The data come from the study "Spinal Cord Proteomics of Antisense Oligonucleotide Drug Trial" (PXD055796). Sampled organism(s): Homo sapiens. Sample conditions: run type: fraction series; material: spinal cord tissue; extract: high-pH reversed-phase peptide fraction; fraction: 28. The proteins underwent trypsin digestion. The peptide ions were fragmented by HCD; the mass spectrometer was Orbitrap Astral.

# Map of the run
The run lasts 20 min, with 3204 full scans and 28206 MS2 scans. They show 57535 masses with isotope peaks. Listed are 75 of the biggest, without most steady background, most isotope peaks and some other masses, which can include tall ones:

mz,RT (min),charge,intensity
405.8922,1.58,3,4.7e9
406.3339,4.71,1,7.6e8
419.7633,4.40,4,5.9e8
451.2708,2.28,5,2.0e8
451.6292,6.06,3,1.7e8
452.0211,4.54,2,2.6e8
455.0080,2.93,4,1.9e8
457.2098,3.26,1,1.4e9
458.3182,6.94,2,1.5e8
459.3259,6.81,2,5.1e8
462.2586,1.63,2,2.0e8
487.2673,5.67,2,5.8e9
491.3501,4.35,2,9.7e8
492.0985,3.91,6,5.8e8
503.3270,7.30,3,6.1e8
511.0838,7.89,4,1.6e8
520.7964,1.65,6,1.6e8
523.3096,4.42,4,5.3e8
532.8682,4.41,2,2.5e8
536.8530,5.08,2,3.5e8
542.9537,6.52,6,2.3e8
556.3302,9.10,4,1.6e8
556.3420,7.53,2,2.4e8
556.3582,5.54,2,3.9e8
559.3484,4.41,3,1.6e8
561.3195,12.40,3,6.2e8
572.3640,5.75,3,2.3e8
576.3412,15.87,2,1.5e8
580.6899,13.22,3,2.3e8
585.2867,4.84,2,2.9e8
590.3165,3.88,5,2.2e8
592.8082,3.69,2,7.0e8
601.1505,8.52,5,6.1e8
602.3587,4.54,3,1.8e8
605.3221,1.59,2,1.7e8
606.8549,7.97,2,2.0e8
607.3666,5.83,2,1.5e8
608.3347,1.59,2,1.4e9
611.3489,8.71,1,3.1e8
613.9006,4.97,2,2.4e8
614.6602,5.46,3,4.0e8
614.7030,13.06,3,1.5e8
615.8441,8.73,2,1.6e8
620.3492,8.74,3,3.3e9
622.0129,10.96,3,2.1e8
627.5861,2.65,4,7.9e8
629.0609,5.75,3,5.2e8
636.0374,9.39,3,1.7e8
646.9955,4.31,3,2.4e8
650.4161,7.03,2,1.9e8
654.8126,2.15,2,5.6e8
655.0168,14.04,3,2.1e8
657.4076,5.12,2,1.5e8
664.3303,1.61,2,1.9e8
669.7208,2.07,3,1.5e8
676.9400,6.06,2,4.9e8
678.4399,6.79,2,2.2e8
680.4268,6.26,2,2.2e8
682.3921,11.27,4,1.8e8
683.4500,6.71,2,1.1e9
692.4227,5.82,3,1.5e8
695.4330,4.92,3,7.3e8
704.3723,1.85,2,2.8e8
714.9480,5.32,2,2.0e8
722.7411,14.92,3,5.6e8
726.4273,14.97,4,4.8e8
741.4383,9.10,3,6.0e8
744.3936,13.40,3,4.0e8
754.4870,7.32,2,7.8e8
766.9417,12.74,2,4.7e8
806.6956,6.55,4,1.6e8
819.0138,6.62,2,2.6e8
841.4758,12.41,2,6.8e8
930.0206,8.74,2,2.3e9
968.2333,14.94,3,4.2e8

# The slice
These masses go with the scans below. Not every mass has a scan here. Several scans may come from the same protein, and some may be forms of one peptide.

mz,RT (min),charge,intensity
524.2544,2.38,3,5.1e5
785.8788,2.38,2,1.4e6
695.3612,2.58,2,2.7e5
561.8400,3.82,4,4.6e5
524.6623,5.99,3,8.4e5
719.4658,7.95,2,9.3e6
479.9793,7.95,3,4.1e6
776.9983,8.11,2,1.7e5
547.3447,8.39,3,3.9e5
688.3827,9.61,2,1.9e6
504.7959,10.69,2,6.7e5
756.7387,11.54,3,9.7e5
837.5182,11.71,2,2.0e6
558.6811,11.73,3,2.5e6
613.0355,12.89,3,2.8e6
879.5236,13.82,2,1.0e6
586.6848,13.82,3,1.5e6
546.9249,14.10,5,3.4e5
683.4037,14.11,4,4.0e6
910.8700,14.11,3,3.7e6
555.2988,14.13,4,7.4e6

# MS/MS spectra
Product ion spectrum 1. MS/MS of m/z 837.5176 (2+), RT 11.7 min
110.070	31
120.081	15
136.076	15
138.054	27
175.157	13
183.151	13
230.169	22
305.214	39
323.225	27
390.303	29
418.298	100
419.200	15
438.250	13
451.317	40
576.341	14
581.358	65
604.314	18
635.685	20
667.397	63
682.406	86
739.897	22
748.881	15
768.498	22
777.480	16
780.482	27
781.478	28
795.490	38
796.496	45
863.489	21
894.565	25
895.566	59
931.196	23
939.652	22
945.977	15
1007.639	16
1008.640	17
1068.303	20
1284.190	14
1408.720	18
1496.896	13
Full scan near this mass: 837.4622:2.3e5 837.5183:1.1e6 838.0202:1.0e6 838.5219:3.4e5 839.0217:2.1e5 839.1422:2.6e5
Best hit: (+304.21)-LYTLVITDK(+304.21), confident, 99%
From: Large ribosomal subunit protein eL38 (RPL38, P63173)
Fragment assignments:
110.070	31	?
120.081	15	?
136.076	15	Imm-Y
138.054	27	?
175.157	13	?
183.151	13	?
230.169	22	?
305.214	39	intact tag
323.225	27	?
390.303	29	a1
418.298	100	b1
419.200	15	?
438.250	13	?
451.317	40	y1
576.341	14	?
581.358	65	b2
604.314	18	?
635.685	20	?
667.397	63	y3
682.406	86	b3
739.897	22	?
748.881	15	?
768.498	22	?
777.480	16	b4-H2O
780.482	27	y4
781.478	28	?
795.490	38	b4
796.496	45	?
863.489	21	?
894.565	25	b5
895.566	59	?
931.196	23	?
939.652	22	?
945.977	15	?
1007.639	16	b6
1008.640	17	b6 isotope
1068.303	20	?
1284.190	14	?
1408.720	18	?
1496.896	13	?

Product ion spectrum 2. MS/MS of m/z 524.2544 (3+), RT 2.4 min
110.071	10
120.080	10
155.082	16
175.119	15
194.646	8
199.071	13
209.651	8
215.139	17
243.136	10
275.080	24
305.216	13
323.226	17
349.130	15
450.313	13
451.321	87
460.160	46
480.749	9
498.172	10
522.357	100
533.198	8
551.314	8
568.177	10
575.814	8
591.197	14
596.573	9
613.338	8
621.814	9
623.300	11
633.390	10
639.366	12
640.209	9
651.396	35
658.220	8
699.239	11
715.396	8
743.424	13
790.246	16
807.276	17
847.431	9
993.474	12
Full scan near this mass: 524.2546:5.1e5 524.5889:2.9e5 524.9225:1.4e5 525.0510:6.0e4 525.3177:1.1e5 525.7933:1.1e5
Best hit: NC(+57.02)GQMSEIEAK(+304.21), confident, 99%
From: Talin-1 (TLN1, Q9Y490)
Fragment assignments:
110.071	10	?
120.080	10	?
155.082	16	?
175.119	15	?
194.646	8	?
199.071	13	?
209.651	8	?
215.139	17	?
243.136	10	?
275.080	24	b2
305.216	13	intact tag
323.226	17	?
349.130	15	?
450.313	13	?
451.321	87	y1
460.160	46	b4
480.749	9	?
498.172	10	?
522.357	100	y2
533.198	8	?
551.314	8	?
568.177	10	?
575.814	8	?
591.197	14	b5
596.573	9	?
613.338	8	?
621.814	9	?
623.300	11	?
633.390	10	y3-H2O
639.366	12	?
640.209	9	?
651.396	35	y3
658.220	8	?
699.239	11	?
715.396	8	?
743.424	13	?
790.246	16	b7-NH3
807.276	17	b7
847.431	9	?
993.474	12	?

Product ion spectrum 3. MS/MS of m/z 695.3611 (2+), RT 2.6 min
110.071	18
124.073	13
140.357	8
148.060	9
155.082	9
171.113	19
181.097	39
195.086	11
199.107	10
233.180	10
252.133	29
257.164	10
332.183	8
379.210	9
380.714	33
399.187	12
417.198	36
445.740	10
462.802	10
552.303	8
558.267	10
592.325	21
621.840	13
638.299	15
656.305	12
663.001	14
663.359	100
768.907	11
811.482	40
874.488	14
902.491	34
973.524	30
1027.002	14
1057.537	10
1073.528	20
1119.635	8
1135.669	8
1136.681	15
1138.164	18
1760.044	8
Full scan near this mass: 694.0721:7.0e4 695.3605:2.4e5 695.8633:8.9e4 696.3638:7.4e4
Best hit: (+304.21)-ESAAPAAAPTAE, fairly confident, 85%
From: Probable ATP-dependent RNA helicase DDX17 (DDX17, Q92841)
Fragment assignments:
110.071	18	?
124.073	13	?
140.357	8	?
148.060	9	y1
155.082	9	?
171.113	19	?
181.097	39	?
195.086	11	?
199.107	10	?
233.180	10	?
252.133	29	?
257.164	10	?
332.183	8	?
379.210	9	?
380.714	33	?
399.187	12	y4-H2O
417.198	36	y4
445.740	10	?
462.802	10	?
552.303	8	?
558.267	10	?
592.325	21	b3
621.840	13	?
638.299	15	?
656.305	12	?
663.001	14	?
663.359	100	b4
768.907	11	?
811.482	40	?
874.488	14	a7
902.491	34	b7
973.524	30	b8
1027.002	14	?
1057.537	10	?
1073.528	20	?
1119.635	8	?
1135.669	8	?
1136.681	15	?
1138.164	18	?
1760.044	8	?

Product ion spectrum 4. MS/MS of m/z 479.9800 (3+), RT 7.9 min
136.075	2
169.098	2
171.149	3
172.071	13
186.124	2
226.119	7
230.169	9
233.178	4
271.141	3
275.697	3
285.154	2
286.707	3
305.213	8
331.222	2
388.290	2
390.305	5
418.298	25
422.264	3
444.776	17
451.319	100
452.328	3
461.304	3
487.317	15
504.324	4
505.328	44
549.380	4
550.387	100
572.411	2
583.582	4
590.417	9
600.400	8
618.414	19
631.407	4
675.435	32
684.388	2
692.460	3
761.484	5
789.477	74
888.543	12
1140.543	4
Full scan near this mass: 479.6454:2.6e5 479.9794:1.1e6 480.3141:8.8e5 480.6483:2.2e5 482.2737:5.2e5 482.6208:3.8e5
Best hit: (+304.21)-ISIGNVVK(+304.21), confident, 99%
From: Talin-1 (TLN1, Q9Y490)
Fragment assignments:
136.075	2	?
169.098	2	?
171.149	3	?
172.071	13	int(GN)
186.124	2	?
226.119	7	?
230.169	9	?
233.178	4	?
271.141	3	int(GNV)
275.697	3	y2^2
285.154	2	int(IGN)
286.707	3	?
305.213	8	intact tag
331.222	2	?
388.290	2	?
390.305	5	a1
418.298	25	b1
422.264	3	?
444.776	17	?
451.319	100	y1
452.328	3	?
461.304	3	?
487.317	15	b2-H2O
504.324	4	?
505.328	44	b2
549.380	4	?
550.387	100	y2
572.411	2	?
583.582	4	?
590.417	9	a3
600.400	8	b3-H2O
618.414	19	b3
631.407	4	?
675.435	32	b4
684.388	2	?
692.460	3	?
761.484	5	a5
789.477	74	b5
888.543	12	b6
1140.543	4	?

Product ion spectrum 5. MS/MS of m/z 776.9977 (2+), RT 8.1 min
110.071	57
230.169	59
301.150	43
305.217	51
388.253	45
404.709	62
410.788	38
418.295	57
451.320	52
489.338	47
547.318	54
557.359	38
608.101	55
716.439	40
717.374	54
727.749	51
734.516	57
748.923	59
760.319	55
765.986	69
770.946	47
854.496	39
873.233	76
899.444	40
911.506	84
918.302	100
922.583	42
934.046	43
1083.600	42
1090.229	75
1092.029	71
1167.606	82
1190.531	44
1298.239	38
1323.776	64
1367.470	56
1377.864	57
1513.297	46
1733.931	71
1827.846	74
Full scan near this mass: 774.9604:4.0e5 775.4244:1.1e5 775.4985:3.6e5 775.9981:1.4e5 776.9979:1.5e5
Best hit: (+304.21)-IAAATSALVK(+304.21), leaning, 65%
From: Talin-1 (TLN1, Q9Y490) (or a close relative), if the peptide is right
Fragment assignments:
110.071	57	?
230.169	59	?
301.150	43	?
305.217	51	intact tag
388.253	45	?
404.709	62	?
410.788	38	?
418.295	57	b1
451.320	52	y1
489.338	47	b2
547.318	54	?
557.359	38	?
608.101	55	?
716.439	40	?
717.374	54	?
727.749	51	?
734.516	57	y4
748.923	59	?
760.319	55	?
765.986	69	?
770.946	47	?
854.496	39	?
873.233	76	?
899.444	40	?
911.506	84	?
918.302	100	?
922.583	42	y6
934.046	43	?
1083.600	42	?
1090.229	75	?
1092.029	71	?
1167.606	82	?
1190.531	44	?
1298.239	38	?
1323.776	64	?
1367.470	56	?
1377.864	57	?
1513.297	46	?
1733.931	71	?
1827.846	74	?

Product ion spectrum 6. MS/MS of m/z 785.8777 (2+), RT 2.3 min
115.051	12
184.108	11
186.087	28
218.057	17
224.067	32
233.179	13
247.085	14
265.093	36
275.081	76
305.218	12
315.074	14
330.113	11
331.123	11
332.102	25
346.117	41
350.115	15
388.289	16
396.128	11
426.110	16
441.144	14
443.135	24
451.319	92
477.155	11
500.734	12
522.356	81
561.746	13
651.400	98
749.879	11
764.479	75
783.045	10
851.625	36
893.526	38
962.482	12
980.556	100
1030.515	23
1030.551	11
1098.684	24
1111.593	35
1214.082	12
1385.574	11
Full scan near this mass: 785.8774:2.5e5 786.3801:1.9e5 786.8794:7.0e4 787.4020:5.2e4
Same neutral mass as scan 2, in a different charge state and at about the same time. Shared peaks include scan 2's b2, y1, y2 and y3.
Best hit: NC(+57.02)GQMSEIEAK(+304.21), confident, 99%
From: Talin-1 (TLN1, Q9Y490)
Fragment assignments:
115.051	12	?
184.108	11	?
186.087	28	int(GQ)
218.057	17	int(C(+57.02)G)
224.067	32	?
233.179	13	?
247.085	14	a2
265.093	36	?
275.081	76	b2
305.218	12	?
315.074	14	b3-NH3
330.113	11	?
331.123	11	?
332.102	25	b3
346.117	41	int(C(+57.02)GQ)
350.115	15	?
388.289	16	?
396.128	11	?
426.110	16	?
441.144	14	?
443.135	24	b4-NH3
451.319	92	y1
477.155	11	int(C(+57.02)GQM)
500.734	12	?
522.356	81	y2
561.746	13	?
651.400	98	y3
749.879	11	?
764.479	75	y4
783.045	10	?
851.625	36	?
893.526	38	y5
962.482	12	?
980.556	100	y6
1030.515	23	?
1030.551	11	?
1098.684	24	?
1111.593	35	y7
1214.082	12	?
1385.574	11	?

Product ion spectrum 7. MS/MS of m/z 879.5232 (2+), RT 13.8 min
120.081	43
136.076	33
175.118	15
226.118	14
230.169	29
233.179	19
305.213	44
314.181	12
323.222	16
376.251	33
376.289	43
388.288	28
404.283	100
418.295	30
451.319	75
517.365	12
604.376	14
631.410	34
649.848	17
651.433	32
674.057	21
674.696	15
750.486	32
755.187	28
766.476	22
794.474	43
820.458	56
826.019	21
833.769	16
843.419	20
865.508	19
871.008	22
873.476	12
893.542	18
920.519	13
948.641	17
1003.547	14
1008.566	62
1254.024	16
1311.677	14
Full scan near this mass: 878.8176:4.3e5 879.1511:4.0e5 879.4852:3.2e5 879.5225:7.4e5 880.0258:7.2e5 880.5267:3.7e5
Best hit: (+304.21)-VLNYVDWIK(+304.21), confident, 99%
From: Complement C1r subcomponent (C1R, P00736)
Fragment assignments:
120.081	43	?
136.076	33	Imm-Y
175.118	15	?
226.118	14	?
230.169	29	?
233.179	19	?
305.213	44	intact tag
314.181	12	?
323.222	16	?
376.251	33	?
376.289	43	a1
388.288	28	?
404.283	100	b1
418.295	30	?
451.319	75	y1
517.365	12	b2
604.376	14	?
631.410	34	b3
649.848	17	?
651.433	32	?
674.057	21	?
674.696	15	?
750.486	32	y3
755.187	28	?
766.476	22	a4
794.474	43	b4
820.458	56	?
826.019	21	?
833.769	16	?
843.419	20	?
865.508	19	y4
871.008	22	p-NH3^2
873.476	12	?
893.542	18	b5
920.519	13	?
948.641	17	?
1003.547	14	?
1008.566	62	b6
1254.024	16	?
1311.677	14	?

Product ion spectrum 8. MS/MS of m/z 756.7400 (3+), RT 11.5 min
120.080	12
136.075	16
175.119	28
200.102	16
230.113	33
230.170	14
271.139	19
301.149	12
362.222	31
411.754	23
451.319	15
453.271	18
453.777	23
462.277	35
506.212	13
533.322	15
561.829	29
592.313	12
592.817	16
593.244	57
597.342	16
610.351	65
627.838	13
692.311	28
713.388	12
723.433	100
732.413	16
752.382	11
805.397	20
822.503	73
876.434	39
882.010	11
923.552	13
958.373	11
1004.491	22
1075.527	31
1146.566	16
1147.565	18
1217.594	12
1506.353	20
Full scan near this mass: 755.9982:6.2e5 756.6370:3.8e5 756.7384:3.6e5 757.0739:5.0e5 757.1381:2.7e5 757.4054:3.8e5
Best hit: (+304.21)-GTFLVTQAAAQALVSNGC(+57.02)R, confident, 99%
From: (3R)-3-hydroxyacyl-CoA dehydrogenase (HSD17B8, Q92506)
Fragment assignments:
120.080	12	Imm-F
136.075	16	?
175.119	28	y1
200.102	16	int(QA)
230.113	33	int(TQ)
230.170	14	?
271.139	19	int(QAA)
301.149	12	int(TQA)
362.222	31	?
411.754	23	?
451.319	15	?
453.271	18	?
453.777	23	?
462.277	35	?
506.212	13	y4
533.322	15	?
561.829	29	?
592.313	12	?
592.817	16	?
593.244	57	y5
597.342	16	?
610.351	65	b3
627.838	13	?
692.311	28	y6
713.388	12	?
723.433	100	b4
732.413	16	?
752.382	11	?
805.397	20	y7
822.503	73	b5
876.434	39	y8
882.010	11	?
923.552	13	b6
958.373	11	?
1004.491	22	y9
1075.527	31	y10
1146.566	16	y11
1147.565	18	y11 isotope
1217.594	12	y12
1506.353	20	?

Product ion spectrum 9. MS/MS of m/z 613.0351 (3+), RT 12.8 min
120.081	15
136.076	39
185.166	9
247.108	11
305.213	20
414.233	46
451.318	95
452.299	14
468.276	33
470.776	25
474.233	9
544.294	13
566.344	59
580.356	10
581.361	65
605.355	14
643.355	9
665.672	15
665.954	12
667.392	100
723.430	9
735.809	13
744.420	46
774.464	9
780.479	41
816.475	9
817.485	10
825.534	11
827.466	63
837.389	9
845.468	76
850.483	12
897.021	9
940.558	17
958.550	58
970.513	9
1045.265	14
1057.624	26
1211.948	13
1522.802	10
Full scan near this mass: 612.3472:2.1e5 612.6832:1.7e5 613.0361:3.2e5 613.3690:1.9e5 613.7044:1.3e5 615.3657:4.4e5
Relative to scan 1, the neutral mass is about 163.06 Da heavier. The peaks in common include that scan's y1, y3 and y4. Shifted by that mass: scan 1's b1 to 581.361 (b2 here), b2 to 744.420 (b3 here), b3 to 845.468 (b4 here), b4 to 958.550 (b5 here), b5 to 1057.624 (b6 here).
Best hit: (+304.21)-YLYTLVITDK(+304.21), confident, 99%
From: Large ribosomal subunit protein eL38 (RPL38, P63173)
Fragment assignments:
120.081	15	?
136.076	39	Imm-Y
185.166	9	?
247.108	11	?
305.213	20	intact tag
414.233	46	?
451.318	95	y1
452.299	14	?
468.276	33	b1
470.776	25	?
474.233	9	?
544.294	13	?
566.344	59	y2
580.356	10	?
581.361	65	b2
605.355	14	?
643.355	9	?
665.672	15	?
665.954	12	?
667.392	100	y3
723.430	9	?
735.809	13	?
744.420	46	b3
774.464	9	?
780.479	41	y4
816.475	9	?
817.485	10	?
825.534	11	?
827.466	63	b4-H2O
837.389	9	?
845.468	76	b4
850.483	12	?
897.021	9	?
940.558	17	?
958.550	58	b5
970.513	9	?
1045.265	14	?
1057.624	26	b6
1211.948	13	?
1522.802	10	?

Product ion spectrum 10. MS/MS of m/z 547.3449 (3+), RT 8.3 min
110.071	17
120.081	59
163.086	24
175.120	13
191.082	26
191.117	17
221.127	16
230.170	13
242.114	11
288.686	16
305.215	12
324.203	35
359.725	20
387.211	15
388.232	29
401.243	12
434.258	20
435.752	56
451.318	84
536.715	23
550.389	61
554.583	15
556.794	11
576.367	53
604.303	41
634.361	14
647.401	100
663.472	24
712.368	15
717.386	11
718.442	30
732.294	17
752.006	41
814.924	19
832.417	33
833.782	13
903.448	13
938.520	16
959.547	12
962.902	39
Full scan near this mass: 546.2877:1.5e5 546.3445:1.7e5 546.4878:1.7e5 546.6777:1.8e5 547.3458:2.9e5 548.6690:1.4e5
Best hit: (+304.21)-SIAAATSALVK(+304.21), confident, 99%
From: Talin-1 (TLN1, Q9Y490) (or a close relative)
Fragment assignments:
110.071	17	?
120.081	59	?
163.086	24	?
175.120	13	?
191.082	26	?
191.117	17	?
221.127	16	?
230.170	13	?
242.114	11	?
288.686	16	?
305.215	12	intact tag
324.203	35	?
359.725	20	?
387.211	15	?
388.232	29	?
401.243	12	?
434.258	20	?
435.752	56	?
451.318	84	y1
536.715	23	?
550.389	61	y2
554.583	15	?
556.794	11	?
576.367	53	b3
604.303	41	?
634.361	14	?
647.401	100	b4
663.472	24	y3
712.368	15	?
717.386	11	?
718.442	30	b5
732.294	17	?
752.006	41	?
814.924	19	?
832.417	33	?
833.782	13	?
903.448	13	?
938.520	16	?
959.547	12	b8-H2O
962.902	39	?

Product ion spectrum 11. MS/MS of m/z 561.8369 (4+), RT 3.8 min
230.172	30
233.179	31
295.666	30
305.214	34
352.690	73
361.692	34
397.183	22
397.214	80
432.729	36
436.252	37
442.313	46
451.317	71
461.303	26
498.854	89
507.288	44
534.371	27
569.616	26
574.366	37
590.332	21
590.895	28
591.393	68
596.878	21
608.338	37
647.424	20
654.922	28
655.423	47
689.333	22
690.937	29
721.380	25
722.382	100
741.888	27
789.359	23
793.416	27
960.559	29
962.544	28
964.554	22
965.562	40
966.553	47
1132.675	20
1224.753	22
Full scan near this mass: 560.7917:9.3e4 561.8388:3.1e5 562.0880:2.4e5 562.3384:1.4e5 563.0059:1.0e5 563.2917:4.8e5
Best hit: (+304.21)-MATNAAAQNAIK(+304.21)K(+304.21), confident, 99%
From: Talin-1 (TLN1, Q9Y490)
Fragment assignments:
230.172	30	?
233.179	31	?
295.666	30	?
305.214	34	intact tag
352.690	73	?
361.692	34	?
397.183	22	?
397.214	80	?
432.729	36	?
436.252	37	b1
442.313	46	y2^2
451.317	71	y1
461.303	26	?
498.854	89	y3^2
507.288	44	b2
534.371	27	y4^2
569.616	26	?
574.366	37	?
590.332	21	b3-H2O
590.895	28	?
591.393	68	y5^2
596.878	21	?
608.338	37	b3
647.424	20	?
654.922	28	?
655.423	47	y6^2
689.333	22	?
690.937	29	y7^2
721.380	25	?
722.382	100	b4
741.888	27	?
789.359	23	?
793.416	27	b5
960.559	29	?
962.544	28	?
964.554	22	?
965.562	40	?
966.553	47	?
1132.675	20	?
1224.753	22	?

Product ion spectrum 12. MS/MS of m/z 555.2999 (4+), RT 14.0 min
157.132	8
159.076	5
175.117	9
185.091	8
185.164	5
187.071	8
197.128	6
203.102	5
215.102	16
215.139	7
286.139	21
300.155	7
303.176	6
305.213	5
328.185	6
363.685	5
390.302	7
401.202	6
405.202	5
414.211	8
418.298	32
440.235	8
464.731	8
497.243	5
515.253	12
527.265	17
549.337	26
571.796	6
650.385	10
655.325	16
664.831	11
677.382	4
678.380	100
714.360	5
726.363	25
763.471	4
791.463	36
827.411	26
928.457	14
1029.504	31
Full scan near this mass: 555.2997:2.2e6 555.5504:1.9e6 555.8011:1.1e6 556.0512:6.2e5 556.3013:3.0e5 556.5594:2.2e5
Best hit: (+304.21)-IMEIVDAITTTAQSHQR, confident, 99%
From: ATP-dependent 6-phosphofructokinase, muscle type (PFKM, P08237)
Fragment assignments:
157.132	8	?
159.076	5	int(DA-CO)
175.117	9	y1
185.091	8	int(TT-H2O)
185.164	5	?
187.071	8	int(DA)
197.128	6	int(IT-H2O)
203.102	5	int(TT)
215.102	16	int(VD)
215.139	7	int(IT)
286.139	21	int(VDA)
300.155	7	int(DAI)
303.176	6	y2
305.213	5	intact tag
328.185	6	int(IVD)
363.685	5	y6^2
390.302	7	a1
401.202	6	int(DAIT)
405.202	5	y7-H2O^2
414.211	8	y7^2
418.298	32	b1
440.235	8	y3
464.731	8	y8^2
497.243	5	?
515.253	12	y9^2
527.265	17	y4
549.337	26	b2
571.796	6	y10^2
650.385	10	a3
655.325	16	y5
664.831	11	y12^2
677.382	4	?
678.380	100	b3
714.360	5	y13^2
726.363	25	y6
763.471	4	a4
791.463	36	b4
827.411	26	y7
928.457	14	y8
1029.504	31	y9

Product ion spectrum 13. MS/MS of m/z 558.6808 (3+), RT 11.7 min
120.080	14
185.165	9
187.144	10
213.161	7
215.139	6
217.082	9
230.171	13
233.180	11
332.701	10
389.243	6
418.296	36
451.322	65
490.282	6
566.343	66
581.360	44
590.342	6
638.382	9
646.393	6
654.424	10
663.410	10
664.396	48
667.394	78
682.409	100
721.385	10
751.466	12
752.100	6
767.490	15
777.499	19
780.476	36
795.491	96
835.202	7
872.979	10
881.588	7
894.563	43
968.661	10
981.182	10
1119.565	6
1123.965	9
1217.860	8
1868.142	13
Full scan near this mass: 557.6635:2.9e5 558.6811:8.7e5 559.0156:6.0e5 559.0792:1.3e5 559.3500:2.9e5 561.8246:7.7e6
The same neutral mass as scan 1, at another charge and at about the same time. Recurring here: that scan's b1, b2, b3, b4, b5, y1, y3 and y4.
Best hit: (+304.21)-LYTLVITDK(+304.21), confident, 99%
From: Large ribosomal subunit protein eL38 (RPL38, P63173)
Fragment assignments:
120.080	14	?
185.165	9	int(LV-CO)
187.144	10	int(TL-CO)
213.161	7	int(LV)
215.139	6	int(TL)
217.082	9	int(TD)
230.171	13	?
233.180	11	?
332.701	10	?
389.243	6	?
418.296	36	b1
451.322	65	y1
490.282	6	?
566.343	66	y2
581.360	44	b2
590.342	6	?
638.382	9	?
646.393	6	?
654.424	10	?
663.410	10	?
664.396	48	b3-H2O
667.394	78	y3
682.409	100	b3
721.385	10	?
751.466	12	?
752.100	6	?
767.490	15	?
777.499	19	?
780.476	36	y4
795.491	96	b4
835.202	7	?
872.979	10	?
881.588	7	?
894.563	43	b5
968.661	10	?
981.182	10	?
1119.565	6	?
1123.965	9	?
1217.860	8	?
1868.142	13	?

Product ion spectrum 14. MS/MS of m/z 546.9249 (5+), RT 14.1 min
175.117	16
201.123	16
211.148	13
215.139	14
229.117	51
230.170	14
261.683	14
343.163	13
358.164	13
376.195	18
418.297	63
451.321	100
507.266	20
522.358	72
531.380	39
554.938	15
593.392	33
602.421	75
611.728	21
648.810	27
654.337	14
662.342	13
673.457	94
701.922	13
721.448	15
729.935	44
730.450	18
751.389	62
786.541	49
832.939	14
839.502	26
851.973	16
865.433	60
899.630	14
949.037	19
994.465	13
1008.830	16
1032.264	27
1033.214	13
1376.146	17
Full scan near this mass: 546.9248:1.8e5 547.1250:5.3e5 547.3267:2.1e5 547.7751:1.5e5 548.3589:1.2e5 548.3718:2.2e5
Best hit: (+304.21)-LLAALLEDEGGSGRPLLQAAK(+304.21), confident, 99%
From: Talin-1 (TLN1, Q9Y490)
Fragment assignments:
175.117	16	?
201.123	16	?
211.148	13	?
215.139	14	?
229.117	51	?
230.170	14	?
261.683	14	y2^2
343.163	13	?
358.164	13	?
376.195	18	?
418.297	63	b1
451.321	100	y1
507.266	20	?
522.358	72	y2
531.380	39	b2
554.938	15	?
593.392	33	y3
602.421	75	b3
611.728	21	?
648.810	27	?
654.337	14	?
662.342	13	?
673.457	94	b4
701.922	13	?
721.448	15	y4
729.935	44	y12^2
730.450	18	?
751.389	62	?
786.541	49	b5
832.939	14	?
839.502	26	?
851.973	16	y14^2
865.433	60	?
899.630	14	b6
949.037	19	b16^2
994.465	13	?
1008.830	16	?
1032.264	27	?
1033.214	13	?
1376.146	17	?

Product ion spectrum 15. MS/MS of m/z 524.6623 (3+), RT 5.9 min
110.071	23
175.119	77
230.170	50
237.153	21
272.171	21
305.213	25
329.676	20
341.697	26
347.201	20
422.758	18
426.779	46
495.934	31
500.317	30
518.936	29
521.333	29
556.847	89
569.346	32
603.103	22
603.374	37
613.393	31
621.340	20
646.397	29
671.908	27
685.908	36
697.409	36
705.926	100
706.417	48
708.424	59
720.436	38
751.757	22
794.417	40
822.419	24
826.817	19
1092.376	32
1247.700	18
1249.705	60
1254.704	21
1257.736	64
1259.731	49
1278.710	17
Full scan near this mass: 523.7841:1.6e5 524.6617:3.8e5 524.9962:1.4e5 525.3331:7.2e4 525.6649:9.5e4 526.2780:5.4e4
Best hit: (+304.21)-K(+304.21)DFLLTAR, fairly confident, 95%
From: Large ribosomal subunit protein eL38 (RPL38, P63173)
Fragment assignments:
110.071	23	?
175.119	77	y1
230.170	50	?
237.153	21	?
272.171	21	?
305.213	25	intact tag
329.676	20	?
341.697	26	?
347.201	20	y3
422.758	18	?
426.779	46	b2^2
495.934	31	?
500.317	30	b3^2
518.936	29	?
521.333	29	?
556.847	89	b4^2
569.346	32	?
603.103	22	?
603.374	37	?
613.393	31	b5^2
621.340	20	?
646.397	29	?
671.908	27	?
685.908	36	?
697.409	36	?
705.926	100	?
706.417	48	?
708.424	59	?
720.436	38	y6
751.757	22	?
794.417	40	?
822.419	24	?
826.817	19	?
1092.376	32	?
1247.700	18	?
1249.705	60	?
1254.704	21	?
1257.736	64	?
1259.731	49	?
1278.710	17	?

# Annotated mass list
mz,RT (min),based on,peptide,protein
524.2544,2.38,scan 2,NC(+57.02)GQMSEIEAK(+304.21),TLN1
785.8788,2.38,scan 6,NC(+57.02)GQMSEIEAK(+304.21),TLN1
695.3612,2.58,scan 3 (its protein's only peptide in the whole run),(+304.21)-ESAAPAAAPTAE,DDX17 (rests on one peptide)
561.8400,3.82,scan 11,(+304.21)-MATNAAAQNAIK(+304.21)K(+304.21),TLN1
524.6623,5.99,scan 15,(+304.21)-K(+304.21)DFLLTAR,RPL38
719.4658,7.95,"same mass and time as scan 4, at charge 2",(+304.21)-ISIGNVVK(+304.21),TLN1
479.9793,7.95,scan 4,(+304.21)-ISIGNVVK(+304.21),TLN1
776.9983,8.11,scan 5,(+304.21)-IAAATSALVK(+304.21) (uncertain),"TLN1 (or a close relative), if the peptide is right"
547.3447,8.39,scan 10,(+304.21)-SIAAATSALVK(+304.21),TLN1 (or a close relative)
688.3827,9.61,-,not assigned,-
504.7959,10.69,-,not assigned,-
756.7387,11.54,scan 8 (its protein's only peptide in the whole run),(+304.21)-GTFLVTQAAAQALVSNGC(+57.02)R,HSD17B8 (rests on one peptide)
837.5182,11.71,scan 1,(+304.21)-LYTLVITDK(+304.21),RPL38
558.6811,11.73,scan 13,(+304.21)-LYTLVITDK(+304.21),RPL38
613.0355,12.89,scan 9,(+304.21)-YLYTLVITDK(+304.21),RPL38
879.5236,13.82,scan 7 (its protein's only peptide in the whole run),(+304.21)-VLNYVDWIK(+304.21),C1R (rests on one peptide)
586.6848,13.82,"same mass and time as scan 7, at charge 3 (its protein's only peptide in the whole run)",(+304.21)-VLNYVDWIK(+304.21),C1R (rests on one peptide)
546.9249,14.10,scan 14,(+304.21)-LLAALLEDEGGSGRPLLQAAK(+304.21),TLN1
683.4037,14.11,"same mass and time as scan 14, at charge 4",(+304.21)-LLAALLEDEGGSGRPLLQAAK(+304.21),TLN1
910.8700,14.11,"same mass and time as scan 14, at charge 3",(+304.21)-LLAALLEDEGGSGRPLLQAAK(+304.21),TLN1
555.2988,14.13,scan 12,(+304.21)-IMEIVDAITTTAQSHQR,PFKM

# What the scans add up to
- Scans 1, 9, 13 and 15: 3 peptides of Large ribosomal subunit protein eL38 (RPL38, P63173). These scans cover residues 9-16 and 41-50 of its 70 residues.
- Scans 2, 4, 6, 10, 11 and 14: 5 peptides of Talin-1 (TLN1, Q9Y490). These scans cover residues 8-15, 285-295, 593-613, 899-911 and 2351-2361 of its 2541 residues. 1 of the peptides could also come from a close relative. Scan 5 may belong here too.